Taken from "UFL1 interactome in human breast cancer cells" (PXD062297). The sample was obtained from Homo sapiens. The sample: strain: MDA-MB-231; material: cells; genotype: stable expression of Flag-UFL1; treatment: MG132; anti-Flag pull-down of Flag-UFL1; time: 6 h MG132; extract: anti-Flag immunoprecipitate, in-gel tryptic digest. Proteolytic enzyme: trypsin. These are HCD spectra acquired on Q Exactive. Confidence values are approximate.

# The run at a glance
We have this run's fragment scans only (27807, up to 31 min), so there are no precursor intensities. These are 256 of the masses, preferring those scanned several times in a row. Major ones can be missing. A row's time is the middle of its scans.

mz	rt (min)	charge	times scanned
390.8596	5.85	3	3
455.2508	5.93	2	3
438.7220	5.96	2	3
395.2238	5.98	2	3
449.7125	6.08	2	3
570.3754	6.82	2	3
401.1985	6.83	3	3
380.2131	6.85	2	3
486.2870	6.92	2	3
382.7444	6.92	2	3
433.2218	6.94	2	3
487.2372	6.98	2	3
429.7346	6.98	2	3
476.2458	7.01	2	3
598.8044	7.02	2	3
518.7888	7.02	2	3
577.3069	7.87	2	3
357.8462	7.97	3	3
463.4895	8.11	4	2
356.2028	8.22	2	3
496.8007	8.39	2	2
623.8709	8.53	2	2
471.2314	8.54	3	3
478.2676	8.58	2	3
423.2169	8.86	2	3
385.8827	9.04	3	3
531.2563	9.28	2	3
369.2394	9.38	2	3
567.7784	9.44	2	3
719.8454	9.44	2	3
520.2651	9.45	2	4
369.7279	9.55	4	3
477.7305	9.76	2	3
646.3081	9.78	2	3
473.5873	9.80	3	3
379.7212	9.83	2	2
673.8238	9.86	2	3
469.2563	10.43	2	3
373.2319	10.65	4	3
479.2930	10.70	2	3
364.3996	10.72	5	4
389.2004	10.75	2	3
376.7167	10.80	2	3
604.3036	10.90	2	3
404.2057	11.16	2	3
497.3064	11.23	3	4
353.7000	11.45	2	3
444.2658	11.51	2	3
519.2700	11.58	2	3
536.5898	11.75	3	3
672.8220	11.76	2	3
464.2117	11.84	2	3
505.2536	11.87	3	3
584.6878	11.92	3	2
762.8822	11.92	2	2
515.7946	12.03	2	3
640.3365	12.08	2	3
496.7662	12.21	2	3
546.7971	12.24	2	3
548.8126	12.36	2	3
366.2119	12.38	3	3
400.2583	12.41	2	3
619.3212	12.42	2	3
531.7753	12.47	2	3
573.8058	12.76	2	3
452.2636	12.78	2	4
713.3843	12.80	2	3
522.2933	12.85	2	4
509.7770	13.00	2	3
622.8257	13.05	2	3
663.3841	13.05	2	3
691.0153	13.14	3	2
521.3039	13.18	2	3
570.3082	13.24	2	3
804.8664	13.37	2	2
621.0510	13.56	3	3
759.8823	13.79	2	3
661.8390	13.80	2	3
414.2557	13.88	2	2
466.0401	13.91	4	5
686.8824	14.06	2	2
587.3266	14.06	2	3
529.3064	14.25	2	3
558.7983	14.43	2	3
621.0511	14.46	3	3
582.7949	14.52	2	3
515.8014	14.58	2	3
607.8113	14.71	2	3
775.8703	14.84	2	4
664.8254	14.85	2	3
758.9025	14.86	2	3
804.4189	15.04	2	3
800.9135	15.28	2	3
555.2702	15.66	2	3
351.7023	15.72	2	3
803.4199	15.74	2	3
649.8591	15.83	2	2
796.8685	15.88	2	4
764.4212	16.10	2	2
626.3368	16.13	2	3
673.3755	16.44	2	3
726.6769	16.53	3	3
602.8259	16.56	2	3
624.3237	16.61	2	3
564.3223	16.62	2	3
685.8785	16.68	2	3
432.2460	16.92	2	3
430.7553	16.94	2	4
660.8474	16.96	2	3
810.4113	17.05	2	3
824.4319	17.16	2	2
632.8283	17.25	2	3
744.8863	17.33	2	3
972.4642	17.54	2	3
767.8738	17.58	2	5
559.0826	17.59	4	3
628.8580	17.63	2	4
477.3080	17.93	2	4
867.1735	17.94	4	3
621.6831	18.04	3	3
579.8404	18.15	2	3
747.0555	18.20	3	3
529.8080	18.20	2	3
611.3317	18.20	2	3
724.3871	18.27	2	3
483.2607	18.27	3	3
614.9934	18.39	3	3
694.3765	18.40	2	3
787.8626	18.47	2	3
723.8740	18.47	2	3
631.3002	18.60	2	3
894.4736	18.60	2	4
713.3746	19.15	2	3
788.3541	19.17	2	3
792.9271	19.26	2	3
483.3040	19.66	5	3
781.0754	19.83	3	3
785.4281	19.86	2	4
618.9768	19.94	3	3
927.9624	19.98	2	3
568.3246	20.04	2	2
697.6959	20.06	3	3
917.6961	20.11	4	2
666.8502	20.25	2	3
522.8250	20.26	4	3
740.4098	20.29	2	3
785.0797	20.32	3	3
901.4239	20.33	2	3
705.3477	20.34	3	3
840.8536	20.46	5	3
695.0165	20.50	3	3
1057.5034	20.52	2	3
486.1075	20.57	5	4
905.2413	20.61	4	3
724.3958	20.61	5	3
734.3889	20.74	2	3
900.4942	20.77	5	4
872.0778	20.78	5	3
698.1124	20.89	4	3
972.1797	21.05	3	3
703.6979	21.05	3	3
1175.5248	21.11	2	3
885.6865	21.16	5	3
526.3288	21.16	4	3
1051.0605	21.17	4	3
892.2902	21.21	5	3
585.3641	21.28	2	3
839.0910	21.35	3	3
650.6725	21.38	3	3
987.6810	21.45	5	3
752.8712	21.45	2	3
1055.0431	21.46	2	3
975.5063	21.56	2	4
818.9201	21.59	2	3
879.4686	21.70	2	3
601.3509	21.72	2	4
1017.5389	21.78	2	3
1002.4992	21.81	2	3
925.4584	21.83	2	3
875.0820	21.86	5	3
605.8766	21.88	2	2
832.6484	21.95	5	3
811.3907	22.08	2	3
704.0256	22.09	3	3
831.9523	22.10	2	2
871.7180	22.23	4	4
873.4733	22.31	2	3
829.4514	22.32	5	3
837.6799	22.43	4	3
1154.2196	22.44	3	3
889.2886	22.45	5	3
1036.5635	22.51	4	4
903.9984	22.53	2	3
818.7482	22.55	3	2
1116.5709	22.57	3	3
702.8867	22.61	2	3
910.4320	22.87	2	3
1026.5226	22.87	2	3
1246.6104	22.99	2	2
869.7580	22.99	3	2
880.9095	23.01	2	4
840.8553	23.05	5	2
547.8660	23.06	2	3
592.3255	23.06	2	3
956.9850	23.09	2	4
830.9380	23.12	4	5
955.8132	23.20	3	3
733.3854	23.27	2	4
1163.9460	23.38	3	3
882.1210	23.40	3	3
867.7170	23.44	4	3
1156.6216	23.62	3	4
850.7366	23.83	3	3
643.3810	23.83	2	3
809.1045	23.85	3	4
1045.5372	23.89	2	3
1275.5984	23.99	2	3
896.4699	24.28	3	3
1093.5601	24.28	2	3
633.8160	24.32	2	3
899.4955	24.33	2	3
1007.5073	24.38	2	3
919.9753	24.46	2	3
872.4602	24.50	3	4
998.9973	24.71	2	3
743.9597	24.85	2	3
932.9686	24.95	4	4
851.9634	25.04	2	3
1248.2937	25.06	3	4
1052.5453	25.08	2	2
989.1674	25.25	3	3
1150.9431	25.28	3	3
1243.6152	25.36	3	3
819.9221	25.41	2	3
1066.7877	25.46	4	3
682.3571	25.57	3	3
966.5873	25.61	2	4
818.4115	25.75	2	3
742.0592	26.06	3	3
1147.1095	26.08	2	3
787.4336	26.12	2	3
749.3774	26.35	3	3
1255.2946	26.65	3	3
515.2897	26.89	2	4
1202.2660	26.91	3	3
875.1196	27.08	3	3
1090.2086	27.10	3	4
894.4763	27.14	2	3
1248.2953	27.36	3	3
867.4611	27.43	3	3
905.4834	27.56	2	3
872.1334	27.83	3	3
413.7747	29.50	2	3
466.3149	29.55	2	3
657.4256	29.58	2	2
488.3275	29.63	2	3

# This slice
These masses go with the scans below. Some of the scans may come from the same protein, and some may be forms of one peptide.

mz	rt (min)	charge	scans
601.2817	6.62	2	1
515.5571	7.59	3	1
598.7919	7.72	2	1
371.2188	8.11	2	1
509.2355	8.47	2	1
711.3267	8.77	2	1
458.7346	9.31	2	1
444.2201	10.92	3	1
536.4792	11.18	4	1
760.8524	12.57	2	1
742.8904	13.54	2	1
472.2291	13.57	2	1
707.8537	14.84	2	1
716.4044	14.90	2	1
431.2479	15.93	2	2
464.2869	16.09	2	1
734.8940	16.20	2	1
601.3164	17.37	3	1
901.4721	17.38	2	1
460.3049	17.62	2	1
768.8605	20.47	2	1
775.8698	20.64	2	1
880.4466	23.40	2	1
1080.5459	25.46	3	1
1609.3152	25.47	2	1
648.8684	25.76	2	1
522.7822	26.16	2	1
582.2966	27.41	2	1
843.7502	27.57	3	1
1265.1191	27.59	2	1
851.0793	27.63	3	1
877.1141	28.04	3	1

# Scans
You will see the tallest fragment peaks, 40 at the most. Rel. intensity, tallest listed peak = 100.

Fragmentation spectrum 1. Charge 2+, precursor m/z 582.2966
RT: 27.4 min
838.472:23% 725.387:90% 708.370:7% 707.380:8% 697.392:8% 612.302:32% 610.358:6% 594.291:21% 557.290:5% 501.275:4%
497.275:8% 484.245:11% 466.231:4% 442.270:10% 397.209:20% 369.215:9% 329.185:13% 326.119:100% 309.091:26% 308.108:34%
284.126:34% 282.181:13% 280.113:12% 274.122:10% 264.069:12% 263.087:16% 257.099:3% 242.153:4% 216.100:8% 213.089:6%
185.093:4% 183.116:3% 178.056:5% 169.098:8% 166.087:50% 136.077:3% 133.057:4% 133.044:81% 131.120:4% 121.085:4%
Sequence: DPALSQLIC[+57.0215]F (prob. 99%)
Source protein: Growth arrest and DNA damage-inducible protein GADD45 alpha (GADD45A, P24522)
Marked peaks:
133.044 → imm. C(cam)
166.087 → y1
169.098 → int PA
185.093 → a2
213.089 → b2
216.100 → int SQ
242.153 → int QL
274.122 → int IC[+57.0215]
282.181 → int PAL
284.126 → b3
308.108 → y2-H2O
326.119 → y2
329.185 → int LSQ
369.215 → a4
397.209 → b4
442.270 → int LSQL
466.231 → b5-H2O
484.245 → b5
497.275 → int PALSQ
594.291 → b6-H2O
610.358 → int PALSQL
612.302 → b6
697.392 → a7
707.380 → b7-H2O
725.387 → b7
838.472 → b8

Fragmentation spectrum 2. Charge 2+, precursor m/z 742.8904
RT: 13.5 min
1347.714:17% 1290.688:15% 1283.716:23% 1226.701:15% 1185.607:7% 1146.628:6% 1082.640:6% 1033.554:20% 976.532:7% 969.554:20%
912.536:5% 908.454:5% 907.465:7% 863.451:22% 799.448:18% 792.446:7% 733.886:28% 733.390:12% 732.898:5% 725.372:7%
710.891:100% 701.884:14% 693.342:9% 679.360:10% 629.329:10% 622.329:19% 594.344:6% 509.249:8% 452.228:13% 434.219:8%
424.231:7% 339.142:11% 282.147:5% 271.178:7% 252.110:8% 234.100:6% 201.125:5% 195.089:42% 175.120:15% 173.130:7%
Sequence: HGGSLGLGLAAM[+15.9949]GTAR (prob. 99%)
Source protein: 26S proteasome non-ATPase regulatory subunit 1 (PSMD1, Q99460)
Marked peaks:
173.130 → int SL-CO
175.120 → y1
195.089 → b2
201.125 → int SL
234.100 → b3-H2O
252.110 → b3
339.142 → b4
424.231 → a5
434.219 → b5-H2O
452.228 → b5
509.249 → b6
594.344 → a7
622.329 → b7
679.360 → b8
693.342 → y7
710.891 → prec-CH4SO++
733.886 → prec-H2O++
792.446 → b9
799.448 → y9-CH4SO
863.451 → y9
912.536 → y10-CH4SO
969.554 → y11-CH4SO
976.532 → y10
1033.554 → y11
1082.640 → y12-CH4SO
1146.628 → y12
1226.701 → y14-CH4SO
1283.716 → y15-CH4SO
1290.688 → y14
1347.714 → y15

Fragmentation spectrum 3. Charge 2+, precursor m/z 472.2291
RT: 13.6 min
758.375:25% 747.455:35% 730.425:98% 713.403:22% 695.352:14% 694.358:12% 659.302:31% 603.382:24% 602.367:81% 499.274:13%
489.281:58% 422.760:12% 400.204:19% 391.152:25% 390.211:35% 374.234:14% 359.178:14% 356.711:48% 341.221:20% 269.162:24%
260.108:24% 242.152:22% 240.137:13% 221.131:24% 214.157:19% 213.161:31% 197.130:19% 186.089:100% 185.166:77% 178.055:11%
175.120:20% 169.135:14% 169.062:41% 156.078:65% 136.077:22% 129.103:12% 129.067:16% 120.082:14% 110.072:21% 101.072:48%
Sequence: GQVC[+57.0215]VMIH (prob. 99%)
Source protein: RNA-splicing ligase RtcB homolog (RTCB, Q9Y3I0)
Marked peaks:
101.072 → imm. Q
110.072 → imm. H
156.078 → y1
169.062 → b2-NH3
186.089 → b2
269.162 → y2
359.178 → int VC[+57.0215]V
391.152 → int C[+57.0215]VM
400.204 → y3
499.274 → y4
659.302 → y5
758.375 → y6

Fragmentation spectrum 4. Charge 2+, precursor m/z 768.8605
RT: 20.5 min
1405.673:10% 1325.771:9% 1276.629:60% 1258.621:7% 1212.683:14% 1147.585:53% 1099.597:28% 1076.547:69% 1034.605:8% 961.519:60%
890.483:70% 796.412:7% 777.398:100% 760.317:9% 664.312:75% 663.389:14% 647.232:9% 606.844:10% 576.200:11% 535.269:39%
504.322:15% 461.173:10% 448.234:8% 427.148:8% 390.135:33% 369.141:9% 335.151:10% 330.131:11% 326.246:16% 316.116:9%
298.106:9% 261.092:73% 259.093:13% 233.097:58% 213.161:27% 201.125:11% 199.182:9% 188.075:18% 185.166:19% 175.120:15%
Sequence: MEEADALIESLC[+57.0215]R (prob. 99%)
Source protein: 26S proteasome non-ATPase regulatory subunit 1 (PSMD1, Q99460)
Marked peaks:
175.120 → y1
201.125 → int SL
233.097 → a2
259.093 → int EE
261.092 → b2
298.106 → int EAD-H2O
316.116 → int EAD
330.131 → int EEA
335.151 → y2
390.135 → b3
448.234 → y3
461.173 → b4
535.269 → y4
576.200 → b5
647.232 → b6
664.312 → y5
760.317 → b7
777.398 → y6
890.483 → y7
961.519 → y8
1076.547 → y9
1147.585 → y10
1258.621 → y11-H2O
1276.629 → y11
1405.673 → y12

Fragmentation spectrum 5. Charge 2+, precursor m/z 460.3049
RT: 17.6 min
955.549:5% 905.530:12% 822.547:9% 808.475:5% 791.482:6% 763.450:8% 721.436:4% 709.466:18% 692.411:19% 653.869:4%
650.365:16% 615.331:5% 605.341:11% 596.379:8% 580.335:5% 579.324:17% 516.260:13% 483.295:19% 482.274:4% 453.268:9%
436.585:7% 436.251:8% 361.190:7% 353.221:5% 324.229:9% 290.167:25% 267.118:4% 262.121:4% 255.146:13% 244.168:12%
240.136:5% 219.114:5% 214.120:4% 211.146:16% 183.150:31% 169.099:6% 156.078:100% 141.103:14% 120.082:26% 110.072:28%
Sequence: PLLLPAAPK (prob. 99%)
Source protein: Cyclic AMP-dependent transcription factor ATF-6 alpha (ATF6, P18850)
Marked peaks:
183.150 → a2
211.146 → b2
240.136 → int PAA
244.168 → y2
324.229 → b3
353.221 → int LPAA
483.295 → y5
596.379 → y6
709.466 → y7
822.547 → y8

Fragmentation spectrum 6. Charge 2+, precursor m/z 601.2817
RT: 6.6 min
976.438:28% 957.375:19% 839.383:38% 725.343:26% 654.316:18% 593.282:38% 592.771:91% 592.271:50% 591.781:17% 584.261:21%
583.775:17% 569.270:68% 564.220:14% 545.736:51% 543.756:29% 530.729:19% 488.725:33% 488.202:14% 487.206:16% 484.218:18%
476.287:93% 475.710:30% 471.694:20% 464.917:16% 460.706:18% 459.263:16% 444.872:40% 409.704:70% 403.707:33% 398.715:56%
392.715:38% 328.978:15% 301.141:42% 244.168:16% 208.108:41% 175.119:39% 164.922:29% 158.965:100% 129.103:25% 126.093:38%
Sequence: QPHNYYSHR (prob. 98%)
Source protein: Laminin subunit beta-3 (LAMB3, Q13751)
Marked peaks:
175.119 → y1
208.108 → b2-H2O
488.725 → y7++
592.271 → prec-H2O++
592.771 → prec-NH3++
725.343 → y5
839.383 → y6
976.438 → y7

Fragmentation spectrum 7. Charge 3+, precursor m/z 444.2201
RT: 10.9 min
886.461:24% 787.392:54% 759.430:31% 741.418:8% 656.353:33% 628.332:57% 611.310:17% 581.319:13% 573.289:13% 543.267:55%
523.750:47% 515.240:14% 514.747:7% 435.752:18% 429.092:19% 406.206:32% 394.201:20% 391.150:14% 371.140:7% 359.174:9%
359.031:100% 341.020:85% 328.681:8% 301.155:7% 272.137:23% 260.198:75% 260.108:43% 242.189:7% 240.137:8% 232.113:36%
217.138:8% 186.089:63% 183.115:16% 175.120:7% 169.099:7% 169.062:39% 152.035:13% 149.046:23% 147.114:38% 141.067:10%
Relative to scan 3, this peptide measures about 387.19 Da heavier. The peaks in common include that scan's b2. Moved by the same mass: scan 3's y1 to 543.267 (y5 here), y2 to 656.353 (y6 here), y3 to 787.392 (y7 here), y4 to 886.461 (y8 here).
Sequence: GQVC[+57.0215]VMIHSGSR (prob. 99%)
Source protein: RNA-splicing ligase RtcB homolog (RTCB, Q9Y3I0)
Marked peaks:
169.062 → b2-NH3
175.120 → y1
186.089 → b2
272.137 → y5++
328.681 → y6++
359.174 → int VC[+57.0215]V
391.150 → int C[+57.0215]VM
394.201 → y7++
406.206 → y4
514.747 → y9-H2O++
515.240 → y9-NH3++
523.750 → y9++
543.267 → y5
573.289 → y10++
656.353 → y6
787.392 → y7
886.461 → y8
Likely co-fragmented peptide: KGDIVDIK (2+, m/z 444.27): y1 147.114, y2 260.198, b3 301.155, b6 628.332, b7 741.418, y7 759.430

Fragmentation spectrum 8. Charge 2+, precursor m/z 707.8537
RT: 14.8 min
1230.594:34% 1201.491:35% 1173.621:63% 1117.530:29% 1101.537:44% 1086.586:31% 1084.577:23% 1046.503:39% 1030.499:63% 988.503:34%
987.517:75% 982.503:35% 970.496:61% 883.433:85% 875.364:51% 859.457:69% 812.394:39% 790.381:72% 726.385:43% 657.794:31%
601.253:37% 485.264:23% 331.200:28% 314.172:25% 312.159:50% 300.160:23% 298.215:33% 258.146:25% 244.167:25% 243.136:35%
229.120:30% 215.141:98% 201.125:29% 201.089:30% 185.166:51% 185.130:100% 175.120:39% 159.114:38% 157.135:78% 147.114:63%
Sequence: LAEAFAEELHER (prob. 99%)
Source protein: Methionine synthase (MTR, Q99707)
Marked peaks:
157.135 → a2
175.120 → y1
185.130 → b2
314.172 → b3
812.394 → y6
883.433 → y7
1030.499 → y8
1101.537 → y9
1230.594 → y10

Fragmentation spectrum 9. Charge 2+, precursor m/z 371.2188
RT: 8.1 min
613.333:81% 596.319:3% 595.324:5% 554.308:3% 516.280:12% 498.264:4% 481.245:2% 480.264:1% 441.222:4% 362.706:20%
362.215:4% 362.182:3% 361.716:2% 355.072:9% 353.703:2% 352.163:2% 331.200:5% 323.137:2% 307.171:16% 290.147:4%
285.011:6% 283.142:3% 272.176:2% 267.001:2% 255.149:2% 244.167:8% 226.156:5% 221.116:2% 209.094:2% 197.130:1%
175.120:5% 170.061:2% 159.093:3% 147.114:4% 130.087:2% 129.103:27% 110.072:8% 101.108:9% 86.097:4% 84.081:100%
Sequence: KPGQSPK (prob. 70%)
Marked peaks:
84.081 → imm. K-NH3
101.108 → a1
129.103 → y1-H2O
130.087 → y1-NH3
147.114 → y1
226.156 → b2
244.167 → y2
283.142 → int PGQ
307.171 → y6++
331.200 → y3
362.215 → prec-H2O++
362.706 → prec-NH3++
480.264 → b5-H2O
481.245 → b5-NH3
516.280 → y5
595.324 → b6
613.333 → y6

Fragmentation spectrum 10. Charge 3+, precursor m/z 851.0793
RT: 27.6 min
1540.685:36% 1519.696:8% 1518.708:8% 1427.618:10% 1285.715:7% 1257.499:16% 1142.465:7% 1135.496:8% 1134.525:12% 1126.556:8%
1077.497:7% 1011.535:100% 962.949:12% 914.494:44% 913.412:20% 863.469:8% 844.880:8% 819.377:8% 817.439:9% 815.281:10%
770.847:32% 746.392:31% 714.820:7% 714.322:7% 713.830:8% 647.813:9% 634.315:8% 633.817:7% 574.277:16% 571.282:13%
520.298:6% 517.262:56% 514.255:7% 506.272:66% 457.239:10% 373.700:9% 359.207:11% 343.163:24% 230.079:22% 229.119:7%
Sequence: LGIDDLVHFDFMDPPAPETLMR plus a sodium ion in place of a proton (+21.982 Da), site not determined (prob. 90%)
Source protein: ATP-dependent RNA helicase DHX15 (DHX15, O43143)
Marked peaks:
229.119 → int ID
373.700 → y6++
506.272 → y9++
514.255 → b5
520.298 → y4
574.277 → b10++
647.813 → b11++
746.392 → y6
770.847 → b13++
819.377 → b14++
844.880 → y14++
863.469 → b8
913.412 → y15++
962.949 → y16++
1011.535 → y9
1126.556 → y10
1134.525 → y19++
1540.685 → b13

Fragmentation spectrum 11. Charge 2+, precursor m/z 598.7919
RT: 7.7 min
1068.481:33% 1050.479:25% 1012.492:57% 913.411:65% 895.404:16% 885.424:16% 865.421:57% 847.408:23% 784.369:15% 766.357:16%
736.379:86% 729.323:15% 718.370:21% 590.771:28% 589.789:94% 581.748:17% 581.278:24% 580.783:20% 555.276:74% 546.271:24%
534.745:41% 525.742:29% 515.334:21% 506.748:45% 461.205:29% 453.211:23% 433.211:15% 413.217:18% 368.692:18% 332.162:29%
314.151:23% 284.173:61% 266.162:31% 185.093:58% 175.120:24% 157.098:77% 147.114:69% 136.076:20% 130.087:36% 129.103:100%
Sequence: SPFEHSVEHK (prob. 99%)
Source protein: Chromodomain-helicase-DNA-binding protein 1 (CHD1, O14646)
Marked peaks:
129.103 → y1-H2O
130.087 → y1-NH3
147.114 → y1
157.098 → a2
185.093 → b2
266.162 → y2-H2O
284.173 → y2
314.151 → b3-H2O
332.162 → b3
368.692 → y6++
413.217 → y3
433.211 → y7++
453.211 → int EHSV
461.205 → b4
506.748 → y8++
525.742 → b9++
546.271 → y9-H2O++
555.276 → y9++
589.789 → prec-H2O++
718.370 → y6-H2O
736.379 → y6
766.357 → b7-H2O
784.369 → b7
847.408 → y7-H2O
865.421 → y7
895.404 → b8-H2O
913.411 → b8
1012.492 → y8
1050.479 → b9

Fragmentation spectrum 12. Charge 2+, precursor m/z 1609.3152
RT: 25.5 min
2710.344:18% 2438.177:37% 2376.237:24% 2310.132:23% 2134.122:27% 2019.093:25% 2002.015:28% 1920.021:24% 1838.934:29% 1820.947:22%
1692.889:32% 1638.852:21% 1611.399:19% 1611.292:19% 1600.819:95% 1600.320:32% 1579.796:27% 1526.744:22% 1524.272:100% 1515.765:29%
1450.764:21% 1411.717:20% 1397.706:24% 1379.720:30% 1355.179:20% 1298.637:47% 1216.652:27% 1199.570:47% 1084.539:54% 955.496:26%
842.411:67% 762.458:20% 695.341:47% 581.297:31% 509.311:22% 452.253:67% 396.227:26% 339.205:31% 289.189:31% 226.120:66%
Sequence: GLPQLGTLGAGNHYAEIQVVDEIFNEYAAK (prob. 99%)
Source protein: RNA-splicing ligase RtcB homolog (RTCB, Q9Y3I0)
Marked peaks:
226.120 → int PQ
289.189 → y3
339.205 → int LPQ
396.227 → b4
452.253 → y4
509.311 → b5
581.297 → y5
695.341 → y6
762.458 → b8-H2O
842.411 → y7
955.496 → y8
1084.539 → y9
1199.570 → y10
1216.652 → b13
1298.637 → y11
1355.179 → y25++
1379.720 → b14
1397.706 → y12
1411.717 → y26++
1450.764 → b15
1515.765 → y28-NH3++
1524.272 → y28++
1579.796 → b16
1600.320 → prec-H2O++
1600.819 → prec-NH3++
1638.852 → y14
1692.889 → b17
1820.947 → b18
1838.934 → y16
1920.021 → b19
2002.015 → y17
2019.093 → b20
2134.122 → b21
2310.132 → y20
2376.237 → b23
2438.177 → y22

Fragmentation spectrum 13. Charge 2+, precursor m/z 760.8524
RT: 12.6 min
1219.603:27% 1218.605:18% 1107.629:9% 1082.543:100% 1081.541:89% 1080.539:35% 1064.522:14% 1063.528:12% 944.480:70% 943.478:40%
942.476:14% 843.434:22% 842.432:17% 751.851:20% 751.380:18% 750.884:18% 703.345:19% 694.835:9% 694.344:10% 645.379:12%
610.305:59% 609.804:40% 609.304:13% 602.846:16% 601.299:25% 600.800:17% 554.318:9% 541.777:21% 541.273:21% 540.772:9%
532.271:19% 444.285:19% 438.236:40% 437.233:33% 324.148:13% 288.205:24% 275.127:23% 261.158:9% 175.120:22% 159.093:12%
Sequence: ENEEDKLTDWNK (prob. 60%)
Source protein: RNA-binding protein 6 (RBM6, P78332), if the peptide is right
Marked peaks:
159.093 → imm. W
261.158 → y2
751.851 → prec-H2O++

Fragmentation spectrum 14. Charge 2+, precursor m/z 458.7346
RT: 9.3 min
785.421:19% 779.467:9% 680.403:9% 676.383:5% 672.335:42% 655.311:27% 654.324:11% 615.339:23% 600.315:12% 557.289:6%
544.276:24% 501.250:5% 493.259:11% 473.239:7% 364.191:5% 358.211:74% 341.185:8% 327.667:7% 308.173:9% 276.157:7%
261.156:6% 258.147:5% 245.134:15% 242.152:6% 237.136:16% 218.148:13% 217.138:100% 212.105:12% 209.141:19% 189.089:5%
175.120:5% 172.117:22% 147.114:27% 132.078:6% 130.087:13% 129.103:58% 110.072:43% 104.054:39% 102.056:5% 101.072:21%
Sequence: MLQADPNK (prob. 99%)
Source protein: RNA-splicing ligase RtcB homolog (RTCB, Q9Y3I0)
Marked peaks:
101.072 → imm. Q
104.054 → imm. M
129.103 → y1-H2O
130.087 → y1-NH3
147.114 → y1
212.105 → int PN
217.138 → a2
242.152 → int LQ
245.134 → b2
261.156 → y2
327.667 → y6-H2O++
341.185 → y3-NH3
358.211 → y3
473.239 → y4
544.276 → y5
654.324 → y6-H2O
655.311 → y6-NH3
672.335 → y6
785.421 → y7
Likely co-fragmented peptide: HVTYVVAK (2+, m/z 458.77): b2 237.136, b4 501.250, b5 600.315, y6 680.403, y7 779.467

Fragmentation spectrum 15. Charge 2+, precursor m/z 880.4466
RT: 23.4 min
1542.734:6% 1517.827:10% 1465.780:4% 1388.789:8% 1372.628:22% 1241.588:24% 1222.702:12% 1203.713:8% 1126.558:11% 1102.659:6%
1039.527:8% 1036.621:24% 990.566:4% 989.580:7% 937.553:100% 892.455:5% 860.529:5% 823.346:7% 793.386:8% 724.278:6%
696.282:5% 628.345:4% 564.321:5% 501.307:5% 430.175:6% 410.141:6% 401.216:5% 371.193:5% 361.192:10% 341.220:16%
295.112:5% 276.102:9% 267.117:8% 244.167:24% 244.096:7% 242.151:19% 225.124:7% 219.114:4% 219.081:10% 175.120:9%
Sequence: YMDQWVPVINLPER (prob. 90%)
Source protein: Growth arrest and DNA damage-inducible protein GADD45 alpha (GADD45A, P24522)
Marked peaks:
175.120 → y1
244.096 → int DQ
267.117 → a2
295.112 → b2
341.220 → int INL
401.216 → y3
410.141 → b3
430.175 → int DQW
628.345 → y5
696.282 → a5
724.278 → b5
823.346 → b6
937.553 → y8
1036.621 → y9
1222.702 → y10
1465.780 → y12

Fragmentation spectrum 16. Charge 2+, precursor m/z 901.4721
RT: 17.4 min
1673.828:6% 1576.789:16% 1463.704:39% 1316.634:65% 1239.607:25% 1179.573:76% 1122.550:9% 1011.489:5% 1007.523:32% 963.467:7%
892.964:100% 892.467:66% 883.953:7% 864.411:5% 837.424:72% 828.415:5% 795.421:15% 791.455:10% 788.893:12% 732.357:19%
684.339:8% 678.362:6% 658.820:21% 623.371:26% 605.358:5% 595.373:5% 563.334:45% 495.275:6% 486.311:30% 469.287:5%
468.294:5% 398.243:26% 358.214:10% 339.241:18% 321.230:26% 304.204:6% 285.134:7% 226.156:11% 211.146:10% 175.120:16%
Sequence: KPLFHGDSEIDQLFR (prob. 99%)
Source protein: Cyclin-dependent kinase 1 (CDK1, P06493)
Marked peaks:
175.120 → y1
211.146 → int PL
226.156 → b2
285.134 → int FH
321.230 → b3-H2O
339.241 → b3
358.214 → int PLF
469.287 → b4-NH3
486.311 → b4
495.275 → int PLFH
563.334 → y4
595.373 → a5
605.358 → b5-H2O
623.371 → b5
658.820 → y11++
678.362 → y5
684.339 → b12++
732.357 → y12++
788.893 → y13++
795.421 → b7
828.415 → y14-H2O++
837.424 → y14++
892.467 → prec-H2O++
892.964 → prec-NH3++
1007.523 → y8
1011.489 → b9
1122.550 → y9
1179.573 → y10
1239.607 → b11
1316.634 → y11
1463.704 → y12
1576.789 → y13
1673.828 → y14

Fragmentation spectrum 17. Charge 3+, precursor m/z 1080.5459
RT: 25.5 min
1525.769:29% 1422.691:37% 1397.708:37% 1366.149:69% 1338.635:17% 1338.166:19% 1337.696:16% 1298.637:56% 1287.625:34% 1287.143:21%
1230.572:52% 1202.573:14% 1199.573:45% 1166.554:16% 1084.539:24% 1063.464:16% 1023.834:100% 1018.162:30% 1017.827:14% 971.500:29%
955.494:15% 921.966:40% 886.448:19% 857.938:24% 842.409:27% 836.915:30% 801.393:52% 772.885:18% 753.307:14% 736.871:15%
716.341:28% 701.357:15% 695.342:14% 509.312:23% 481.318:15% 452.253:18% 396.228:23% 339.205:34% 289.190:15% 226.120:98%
Sequence: no reliable match

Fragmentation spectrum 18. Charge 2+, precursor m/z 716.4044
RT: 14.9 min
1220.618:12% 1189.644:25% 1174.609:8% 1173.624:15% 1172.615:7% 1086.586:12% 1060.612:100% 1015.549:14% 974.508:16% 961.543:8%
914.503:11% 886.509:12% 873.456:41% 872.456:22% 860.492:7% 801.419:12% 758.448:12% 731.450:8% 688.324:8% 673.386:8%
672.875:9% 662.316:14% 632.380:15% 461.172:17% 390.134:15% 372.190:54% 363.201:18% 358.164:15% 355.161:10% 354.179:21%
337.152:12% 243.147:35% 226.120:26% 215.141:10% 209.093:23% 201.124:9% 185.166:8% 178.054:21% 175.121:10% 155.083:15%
Sequence: NKEPGEIQYLIK (prob. 90%)
Source protein: Chromodomain-helicase-DNA-binding protein 1 (CHD1, O14646)
Marked peaks:
226.120 → b2-NH3
243.147 → b2
354.179 → b3-H2O
355.161 → b3-NH3
372.190 → b3
1060.612 → y9
1172.615 → b10
1189.644 → y10
Likely co-fragmented peptide: IEDVTPIPSDSTR (2+, m/z 715.37): y1 175.121, b3 358.164, y3 363.201, y6 662.316, y8 872.456

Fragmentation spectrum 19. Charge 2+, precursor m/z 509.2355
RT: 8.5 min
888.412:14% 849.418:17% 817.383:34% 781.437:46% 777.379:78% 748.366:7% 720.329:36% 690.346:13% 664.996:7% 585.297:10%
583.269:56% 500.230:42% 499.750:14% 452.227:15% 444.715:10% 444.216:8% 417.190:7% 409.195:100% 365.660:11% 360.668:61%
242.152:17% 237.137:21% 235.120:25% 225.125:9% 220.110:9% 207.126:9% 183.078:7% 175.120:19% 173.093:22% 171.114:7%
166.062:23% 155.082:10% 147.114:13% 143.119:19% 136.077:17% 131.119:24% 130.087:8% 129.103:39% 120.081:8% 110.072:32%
Sequence: EAPHMNYR (prob. 99%)
Source protein: RNA-binding protein 6 (RBM6, P78332)
Marked peaks:
110.072 → imm. H
136.077 → imm. Y
173.093 → a2
175.120 → y1
183.078 → b2-H2O
207.126 → int PH-CO
235.120 → int PH
360.668 → y5++
409.195 → y6++
417.190 → b4-H2O
444.715 → y7++
452.227 → y3
500.230 → prec-H2O++
583.269 → y4
720.329 → y5
817.383 → y6
888.412 → y7

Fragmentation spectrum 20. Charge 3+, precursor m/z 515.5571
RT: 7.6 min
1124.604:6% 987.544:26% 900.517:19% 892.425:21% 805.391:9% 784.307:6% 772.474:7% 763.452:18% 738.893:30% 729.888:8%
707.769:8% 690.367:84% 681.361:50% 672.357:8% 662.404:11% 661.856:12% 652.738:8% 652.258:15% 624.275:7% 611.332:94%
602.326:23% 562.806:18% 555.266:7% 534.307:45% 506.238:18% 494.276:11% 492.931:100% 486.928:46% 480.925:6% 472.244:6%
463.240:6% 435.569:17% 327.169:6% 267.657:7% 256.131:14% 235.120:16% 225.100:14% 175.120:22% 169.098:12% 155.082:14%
Sequence: LQGSC[+57.0215]FC[+57.0215]HGHADR (prob. 90%)
Source protein: Laminin subunit beta-3 (LAMB3, Q13751)
Marked peaks:
175.120 → y1
555.266 → y5
652.258 → y11++
707.769 → y12-NH3++

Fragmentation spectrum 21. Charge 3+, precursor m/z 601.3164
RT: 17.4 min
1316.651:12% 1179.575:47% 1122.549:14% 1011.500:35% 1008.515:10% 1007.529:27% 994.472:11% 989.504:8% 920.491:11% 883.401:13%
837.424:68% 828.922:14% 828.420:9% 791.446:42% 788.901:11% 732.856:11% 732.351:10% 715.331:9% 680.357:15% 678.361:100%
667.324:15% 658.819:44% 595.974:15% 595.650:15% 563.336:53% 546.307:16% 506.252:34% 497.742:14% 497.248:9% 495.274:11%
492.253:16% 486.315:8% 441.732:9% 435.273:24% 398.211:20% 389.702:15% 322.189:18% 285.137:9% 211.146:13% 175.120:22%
Same neutral mass as scan 16, at another charge and at about the same time. The peaks in common include that scan's y8, y9, y10, y11, y11++, y12++, y13++ and y14++.
Sequence: KPLFHGDSEIDQLFR (prob. 99%)
Source protein: Cyclin-dependent kinase 1 (CDK1, P06493)
Marked peaks:
175.120 → y1
211.146 → int PL
285.137 → int FH
322.189 → y2
389.702 → b7-NH3++
398.211 → b7++
435.273 → y3
441.732 → b8++
486.315 → b4
495.274 → int PLFH
497.248 → b9-H2O++
497.742 → b9-NH3++
506.252 → b9++
546.307 → y4-NH3
563.336 → y4
595.650 → prec-NH3+++
658.819 → y11++
667.324 → int PLFHGD
678.361 → y5
732.351 → y12++
732.856 → y12++ M+1
788.901 → y13++
791.446 → y6
828.420 → y14-H2O++
828.922 → y14-NH3++
837.424 → y14++
920.491 → y7
989.504 → y8-H2O
994.472 → b9-NH3
1007.529 → y8
1011.500 → b9
1122.549 → y9
1179.575 → y10
1316.651 → y11

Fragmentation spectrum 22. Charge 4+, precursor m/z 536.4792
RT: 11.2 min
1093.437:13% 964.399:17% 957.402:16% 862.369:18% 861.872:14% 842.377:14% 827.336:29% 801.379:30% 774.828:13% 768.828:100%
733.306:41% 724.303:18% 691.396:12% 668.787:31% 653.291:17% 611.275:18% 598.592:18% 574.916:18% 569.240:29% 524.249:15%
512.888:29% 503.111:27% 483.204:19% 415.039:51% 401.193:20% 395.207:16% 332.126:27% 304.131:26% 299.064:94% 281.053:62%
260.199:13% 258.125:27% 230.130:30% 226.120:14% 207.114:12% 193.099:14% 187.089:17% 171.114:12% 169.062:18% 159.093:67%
Sequence: EGYAWAEDKEHC[+71.0371]EEYGR (prob. 90%)
Source protein: RNA-splicing ligase RtcB homolog (RTCB, Q9Y3I0)
Marked peaks:
159.093 → imm. W
169.062 → b2-H2O
230.130 → int AW-CO
258.125 → int AW
332.126 → b3-H2O
395.207 → y3
512.888 → y12+++
524.249 → y4
574.916 → y13+++
598.592 → y14+++
611.275 → y9++
653.291 → y5
668.787 → y10++
724.303 → y11-H2O++
733.306 → y11++
768.828 → y12++
827.336 → y6
861.872 → y13++
862.369 → y13++ M+1
964.399 → y7
1093.437 → y8

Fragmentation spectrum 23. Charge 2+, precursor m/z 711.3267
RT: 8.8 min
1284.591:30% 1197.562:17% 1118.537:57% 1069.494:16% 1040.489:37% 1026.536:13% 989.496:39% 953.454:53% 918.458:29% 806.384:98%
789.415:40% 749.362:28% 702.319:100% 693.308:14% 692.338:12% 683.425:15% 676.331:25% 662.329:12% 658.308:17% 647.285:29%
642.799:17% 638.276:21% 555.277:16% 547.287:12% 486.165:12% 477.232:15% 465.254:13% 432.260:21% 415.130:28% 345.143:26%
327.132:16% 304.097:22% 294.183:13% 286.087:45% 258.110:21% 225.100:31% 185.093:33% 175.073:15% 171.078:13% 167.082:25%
Sequence: HSQYHVDGSLEK with a sodium ion in place of a proton (+21.982 Da) (unlocalised) (prob. 30%)
Source protein: Serine/threonine-protein phosphatase PGAM5, mitochondrial (PGAM5, Q96HS1), if the peptide is right
Marked peaks:
225.100 → b2
638.276 → b11++
642.799 → y11++
702.319 → prec-H2O++
1069.494 → y9
1197.562 → y10
1284.591 → y11

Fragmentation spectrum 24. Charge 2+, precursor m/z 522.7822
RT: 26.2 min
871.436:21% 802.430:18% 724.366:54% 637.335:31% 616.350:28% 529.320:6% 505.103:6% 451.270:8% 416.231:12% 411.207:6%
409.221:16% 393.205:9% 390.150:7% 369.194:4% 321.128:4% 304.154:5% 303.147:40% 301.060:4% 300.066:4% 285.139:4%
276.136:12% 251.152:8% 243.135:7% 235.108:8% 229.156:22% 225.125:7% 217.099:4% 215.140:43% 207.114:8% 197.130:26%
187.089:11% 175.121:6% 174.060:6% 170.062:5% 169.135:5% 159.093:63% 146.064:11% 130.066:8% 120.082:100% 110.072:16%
Sequence: ELWSLLHF (prob. 99%)
Source protein: Chromodomain-helicase-DNA-binding protein 1 (CHD1, O14646) (or a close relative)
Marked peaks:
110.072 → imm. H
120.082 → imm. F
159.093 → imm. W
215.140 → a2
225.125 → b2-H2O
243.135 → b2
251.152 → int LH
285.139 → y2-H2O
303.147 → y2
411.207 → b3-H2O
416.231 → y3
451.270 → int SLLH
529.320 → y4
616.350 → y5
802.430 → y6

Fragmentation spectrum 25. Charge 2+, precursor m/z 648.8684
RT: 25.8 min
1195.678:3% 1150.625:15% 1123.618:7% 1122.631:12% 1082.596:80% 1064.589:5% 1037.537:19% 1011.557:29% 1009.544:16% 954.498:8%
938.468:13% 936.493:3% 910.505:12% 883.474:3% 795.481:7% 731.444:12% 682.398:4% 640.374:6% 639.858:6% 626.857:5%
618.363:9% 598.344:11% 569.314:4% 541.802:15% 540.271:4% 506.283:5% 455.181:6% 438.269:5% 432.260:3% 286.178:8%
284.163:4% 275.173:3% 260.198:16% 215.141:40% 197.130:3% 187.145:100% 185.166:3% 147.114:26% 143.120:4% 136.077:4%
Sequence: no peptide assigned

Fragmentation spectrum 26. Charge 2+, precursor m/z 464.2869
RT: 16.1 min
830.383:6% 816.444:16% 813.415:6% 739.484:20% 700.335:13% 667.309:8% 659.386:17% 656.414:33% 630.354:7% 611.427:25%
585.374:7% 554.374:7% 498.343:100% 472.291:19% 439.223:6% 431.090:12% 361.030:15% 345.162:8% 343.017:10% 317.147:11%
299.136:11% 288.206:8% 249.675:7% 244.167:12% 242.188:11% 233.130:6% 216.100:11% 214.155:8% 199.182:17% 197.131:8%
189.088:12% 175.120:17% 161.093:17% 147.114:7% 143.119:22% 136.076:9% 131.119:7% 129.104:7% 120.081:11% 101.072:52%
Sequence: SQTLPIIR (prob. 75%)
Marked peaks:
101.072 → imm. Q
175.120 → y1
216.100 → b2
249.675 → y4++
288.206 → y2
299.136 → b3-H2O
317.147 → b3
498.343 → y4
611.427 → y5

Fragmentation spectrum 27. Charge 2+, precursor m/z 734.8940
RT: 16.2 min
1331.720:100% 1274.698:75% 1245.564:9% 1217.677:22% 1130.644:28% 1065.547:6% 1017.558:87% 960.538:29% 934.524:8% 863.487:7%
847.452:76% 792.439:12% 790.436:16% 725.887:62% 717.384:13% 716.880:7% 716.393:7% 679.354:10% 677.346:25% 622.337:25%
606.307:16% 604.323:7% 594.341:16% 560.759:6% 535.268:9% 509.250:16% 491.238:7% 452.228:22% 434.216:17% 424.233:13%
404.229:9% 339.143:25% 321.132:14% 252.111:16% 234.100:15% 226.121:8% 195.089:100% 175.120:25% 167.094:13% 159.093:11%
Compared with scan 2, this peptide measures about 15.99 Da lighter. Shared peaks include scan 2's b3, b4, b5, b6, b7, b8, b9 and y1. Shifted by that mass: scan 2's y7 to 677.346, y9 to 847.452, y10 to 960.538, y11 to 1017.558, y12 to 1130.644.
Sequence: HGGSLGLGLAAMGTAR (prob. 99%)
Source protein: 26S proteasome non-ATPase regulatory subunit 1 (PSMD1, Q99460)
Marked peaks:
167.094 → a2
175.120 → y1
195.089 → b2
234.100 → b3-H2O
252.111 → b3
321.132 → b4-H2O
339.143 → b4
404.229 → y4
424.233 → y9++
434.216 → b5-H2O
452.228 → b5
491.238 → b6-H2O
509.250 → b6
535.268 → y5
594.341 → a7
604.323 → b7-H2O
606.307 → y6
622.337 → b7
677.346 → y7
679.354 → b8
725.887 → prec-H2O++
790.436 → y8
792.439 → b9
847.452 → y9
863.487 → b10
934.524 → b11
960.538 → y10
1017.558 → y11
1130.644 → y12
1217.677 → y13
1274.698 → y14
1331.720 → y15

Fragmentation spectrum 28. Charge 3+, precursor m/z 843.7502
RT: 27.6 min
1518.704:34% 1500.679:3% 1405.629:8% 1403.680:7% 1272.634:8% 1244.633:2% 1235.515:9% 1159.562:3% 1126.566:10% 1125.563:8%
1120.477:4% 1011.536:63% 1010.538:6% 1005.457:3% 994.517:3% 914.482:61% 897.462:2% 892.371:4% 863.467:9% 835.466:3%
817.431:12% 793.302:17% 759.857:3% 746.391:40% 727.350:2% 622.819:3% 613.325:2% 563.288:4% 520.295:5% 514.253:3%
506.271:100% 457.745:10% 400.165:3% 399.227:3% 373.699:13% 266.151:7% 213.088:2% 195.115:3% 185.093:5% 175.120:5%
Against scan 10, this peptide measures about 21.99 Da lighter. The peaks in common include that scan's b5, b8, y4, y6, y6++, y9, y9++ and y10. Shifted by that mass, divided by the ion's charge: scan 10's b10++ to 563.288, b13 to 1518.704, b13++ to 759.857.
Sequence: LGIDDLVHFDFMDPPAPETLMR (prob. 99%)
Source protein: ATP-dependent RNA helicase DHX15 (DHX15, O43143)
Marked peaks:
175.120 → y1
185.093 → int DP-CO
195.115 → int PP
213.088 → int DP
266.151 → int PPA
373.699 → y6++
399.227 → b4
400.165 → int HFD
457.745 → y8++
506.271 → y9++
514.253 → b5
520.295 → y4
563.288 → b10++
746.391 → y6
759.857 → b13++
817.431 → y7
863.467 → b8
897.462 → y8-NH3
914.482 → y8
994.517 → y9-NH3
1010.538 → b9
1011.536 → y9
1125.563 → b10
1126.566 → y10
1244.633 → a11
1272.634 → b11
1403.680 → b12
1500.679 → b13-H2O
1518.704 → b13

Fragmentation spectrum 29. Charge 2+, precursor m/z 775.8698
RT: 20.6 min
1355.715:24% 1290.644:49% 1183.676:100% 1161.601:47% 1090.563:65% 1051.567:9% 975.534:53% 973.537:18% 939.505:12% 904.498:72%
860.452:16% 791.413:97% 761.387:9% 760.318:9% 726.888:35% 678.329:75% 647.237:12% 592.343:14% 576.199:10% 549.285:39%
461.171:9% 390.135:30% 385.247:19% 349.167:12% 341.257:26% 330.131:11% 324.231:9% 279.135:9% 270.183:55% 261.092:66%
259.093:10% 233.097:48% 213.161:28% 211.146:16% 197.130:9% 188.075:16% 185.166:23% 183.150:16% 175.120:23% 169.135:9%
Compared with scan 4, the neutral mass is about 14.02 Da heavier. Shared peaks include that scan's b2, b3, b4, b5, b6, b7 and y1. Shifted by that mass: that scan's y2 to 349.167, y4 to 549.285, y5 to 678.329, y6 to 791.413, y7 to 904.498.
Sequence: MEEADALIESLC[+71.0371]R (prob. 90%)
Source protein: 26S proteasome non-ATPase regulatory subunit 1 (PSMD1, Q99460)
Marked peaks:
175.120 → y1
233.097 → a2
259.093 → int EE
261.092 → b2
330.131 → int EEA
349.167 → y2
390.135 → b3
461.171 → b4
549.285 → y4
576.199 → b5
647.237 → b6
678.329 → y5
760.318 → b7
791.413 → y6
904.498 → y7
975.534 → y8
1090.563 → y9
1161.601 → y10
1290.644 → y11

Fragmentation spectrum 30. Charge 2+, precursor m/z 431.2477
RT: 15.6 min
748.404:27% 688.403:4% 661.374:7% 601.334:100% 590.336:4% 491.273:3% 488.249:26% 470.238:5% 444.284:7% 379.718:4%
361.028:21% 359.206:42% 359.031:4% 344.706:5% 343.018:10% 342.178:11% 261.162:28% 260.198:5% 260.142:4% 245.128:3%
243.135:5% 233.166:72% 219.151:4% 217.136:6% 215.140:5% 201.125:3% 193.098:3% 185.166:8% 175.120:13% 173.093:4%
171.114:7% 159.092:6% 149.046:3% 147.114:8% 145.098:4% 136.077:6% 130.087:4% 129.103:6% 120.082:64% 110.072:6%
Sequence: KMVENIK (prob. 35%); else KMVENLK (prob. 35%)
Source protein: Ninein (NIN, Q8N4C6) (or a close relative), if the peptide is right
Marked peaks (first sequence):
129.103 → y1-H2O
130.087 → y1-NH3
147.114 → y1
243.135 → y4-H2O++
260.142 → b2
260.198 → y2
342.178 → b3-NH3
359.206 → b3
470.238 → b4-H2O
488.249 → b4

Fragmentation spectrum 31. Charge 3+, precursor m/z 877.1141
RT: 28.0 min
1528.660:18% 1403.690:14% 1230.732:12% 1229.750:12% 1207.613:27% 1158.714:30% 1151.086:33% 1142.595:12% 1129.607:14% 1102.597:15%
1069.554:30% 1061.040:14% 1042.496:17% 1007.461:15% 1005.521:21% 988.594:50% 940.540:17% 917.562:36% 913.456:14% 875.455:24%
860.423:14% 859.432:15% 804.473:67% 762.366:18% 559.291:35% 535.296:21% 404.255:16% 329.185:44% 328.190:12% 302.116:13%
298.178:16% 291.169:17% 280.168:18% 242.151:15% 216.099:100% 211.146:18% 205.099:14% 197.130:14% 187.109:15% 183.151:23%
Sequence: TNLYQDDAVTGEAAGLALGLVMLGSK plus a sodium ion in place of a proton (+21.982 Da), site not determined (prob. 90%)
Source protein: 26S proteasome non-ATPase regulatory subunit 1 (PSMD1, Q99460)
Marked peaks:
216.099 → b2
242.151 → int AGL
291.169 → y3
329.185 → b3
404.255 → y4
535.296 → y5
804.473 → y8
917.562 → y9
988.594 → y10
1005.521 → y21++
1061.040 → y22-NH3++
1069.554 → y22++
1151.086 → y23++
1158.714 → y12
1207.613 → y24++
1229.750 → y13
1528.660 → b15

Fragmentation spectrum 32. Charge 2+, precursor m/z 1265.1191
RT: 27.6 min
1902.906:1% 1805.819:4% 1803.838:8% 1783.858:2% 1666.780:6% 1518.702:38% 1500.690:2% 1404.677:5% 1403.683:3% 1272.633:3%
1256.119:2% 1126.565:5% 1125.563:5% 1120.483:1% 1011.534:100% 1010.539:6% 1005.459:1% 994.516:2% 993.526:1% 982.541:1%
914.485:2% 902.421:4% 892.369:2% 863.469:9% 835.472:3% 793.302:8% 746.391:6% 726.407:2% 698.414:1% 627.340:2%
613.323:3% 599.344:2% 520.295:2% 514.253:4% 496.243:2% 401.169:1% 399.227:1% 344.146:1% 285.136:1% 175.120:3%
Same neutral mass as scan 28, in a different charge state and at about the same time. The peaks in common include that scan's b12, b13, y1, y4, y6, y8, y9 and y10.
Sequence: LGIDDLVHFDFMDPPAPETLMR (prob. 99%)
Source protein: ATP-dependent RNA helicase DHX15 (DHX15, O43143)
Marked peaks:
175.120 → y1
285.136 → int HF
344.146 → int IDD
399.227 → b4
401.169 → int GIDD
496.243 → b5-H2O
514.253 → b5
520.295 → y4
599.344 → a6
627.340 → b6
698.414 → a7
726.407 → b7
746.391 → y6
835.472 → a8
863.469 → b8
902.421 → y15++
914.485 → y8
982.541 → a9
993.526 → y9-H2O
994.516 → y9-NH3
1010.539 → b9
1011.534 → y9
1125.563 → b10
1126.565 → y10
1256.119 → prec-H2O++
1272.633 → b11
1403.683 → b12
1404.677 → y12
1500.690 → b13-H2O
1518.702 → b13
1666.780 → y14
1783.858 → b16
1803.838 → y15
1902.906 → y16

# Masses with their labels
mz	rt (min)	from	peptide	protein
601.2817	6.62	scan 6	QPHNYYSHR	LAMB3
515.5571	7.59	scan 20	LQGSC[+57.0215]FC[+57.0215]HGHADR	LAMB3
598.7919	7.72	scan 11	SPFEHSVEHK	CHD1
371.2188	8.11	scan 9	KPGQSPK (uncertain)	-
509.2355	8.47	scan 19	EAPHMNYR	RBM6
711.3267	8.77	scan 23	HSQYHVDGSLEK with a sodium ion in place of a proton (+21.982 Da) (unlocalised) (only a guess)	PGAM5, if the peptide is right
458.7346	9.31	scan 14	MLQADPNK	RTCB
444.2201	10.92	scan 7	GQVC[+57.0215]VMIHSGSR	RTCB
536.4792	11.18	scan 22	EGYAWAEDKEHC[+71.0371]EEYGR	RTCB
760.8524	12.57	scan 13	ENEEDKLTDWNK (uncertain)	RBM6, if the peptide is right
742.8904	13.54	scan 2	HGGSLGLGLAAM[+15.9949]GTAR	PSMD1
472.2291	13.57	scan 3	GQVC[+57.0215]VMIH	RTCB
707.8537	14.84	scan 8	LAEAFAEELHER	MTR
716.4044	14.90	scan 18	NKEPGEIQYLIK	CHD1
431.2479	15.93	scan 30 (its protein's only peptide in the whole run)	KMVENIK (only a guess)	NIN (or a close relative), if the peptide is right (rests on one peptide)
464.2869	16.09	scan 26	SQTLPIIR (uncertain)	-
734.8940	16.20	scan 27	HGGSLGLGLAAMGTAR	PSMD1
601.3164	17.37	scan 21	KPLFHGDSEIDQLFR	CDK1
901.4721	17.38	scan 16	KPLFHGDSEIDQLFR	CDK1
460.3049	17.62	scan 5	PLLLPAAPK	ATF6
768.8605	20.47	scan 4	MEEADALIESLC[+57.0215]R	PSMD1
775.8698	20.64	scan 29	MEEADALIESLC[+71.0371]R	PSMD1
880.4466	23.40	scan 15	YMDQWVPVINLPER	GADD45A
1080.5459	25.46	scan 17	unknown	-
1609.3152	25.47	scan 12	GLPQLGTLGAGNHYAEIQVVDEIFNEYAAK	RTCB
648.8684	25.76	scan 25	unknown	-
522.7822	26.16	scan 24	ELWSLLHF	CHD1 (or a close relative)
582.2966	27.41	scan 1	DPALSQLIC[+57.0215]F	GADD45A
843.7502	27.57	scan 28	LGIDDLVHFDFMDPPAPETLMR	DHX15
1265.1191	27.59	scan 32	LGIDDLVHFDFMDPPAPETLMR	DHX15
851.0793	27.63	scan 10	LGIDDLVHFDFMDPPAPETLMR and a sodium ion in place of a proton (+21.982 Da), position not fixed by the fragments	DHX15
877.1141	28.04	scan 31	TNLYQDDAVTGEAAGLALGLVMLGSK with a sodium ion in place of a proton (+21.982 Da); the site is not settled	PSMD1

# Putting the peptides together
- Scans 1 and 15: 2 peptides of Growth arrest and DNA damage-inducible protein GADD45 alpha (GADD45A, P24522). These scans cover residues 137-146 and 152-165 of its 165 residues.
- Scans 2, 4, 27, 29 and 31: 3 peptides of 26S proteasome non-ATPase regulatory subunit 1 (PSMD1, Q99460). These scans cover residues 475-490, 499-524 and 560-572 of its 953 residues.
- Scans 3, 7, 12, 14 and 22: 5 peptides of RNA-splicing ligase RtcB homolog (RTCB, Q9Y3I0). These scans cover residues 182-206, 215-244 and 252-263 of its 505 residues.
- Scans 6 and 20: 2 peptides of Laminin subunit beta-3 (LAMB3, Q13751). These scans cover residues 73-81 and 246-258 of its 1172 residues.
- Scans 11, 18 and 24: 3 peptides of Chromodomain-helicase-DNA-binding protein 1 (CHD1, O14646). These scans cover residues 310-321, 652-659 and 1689-1698 of its 1710 residues. 1 of the peptides could also come from a close relative.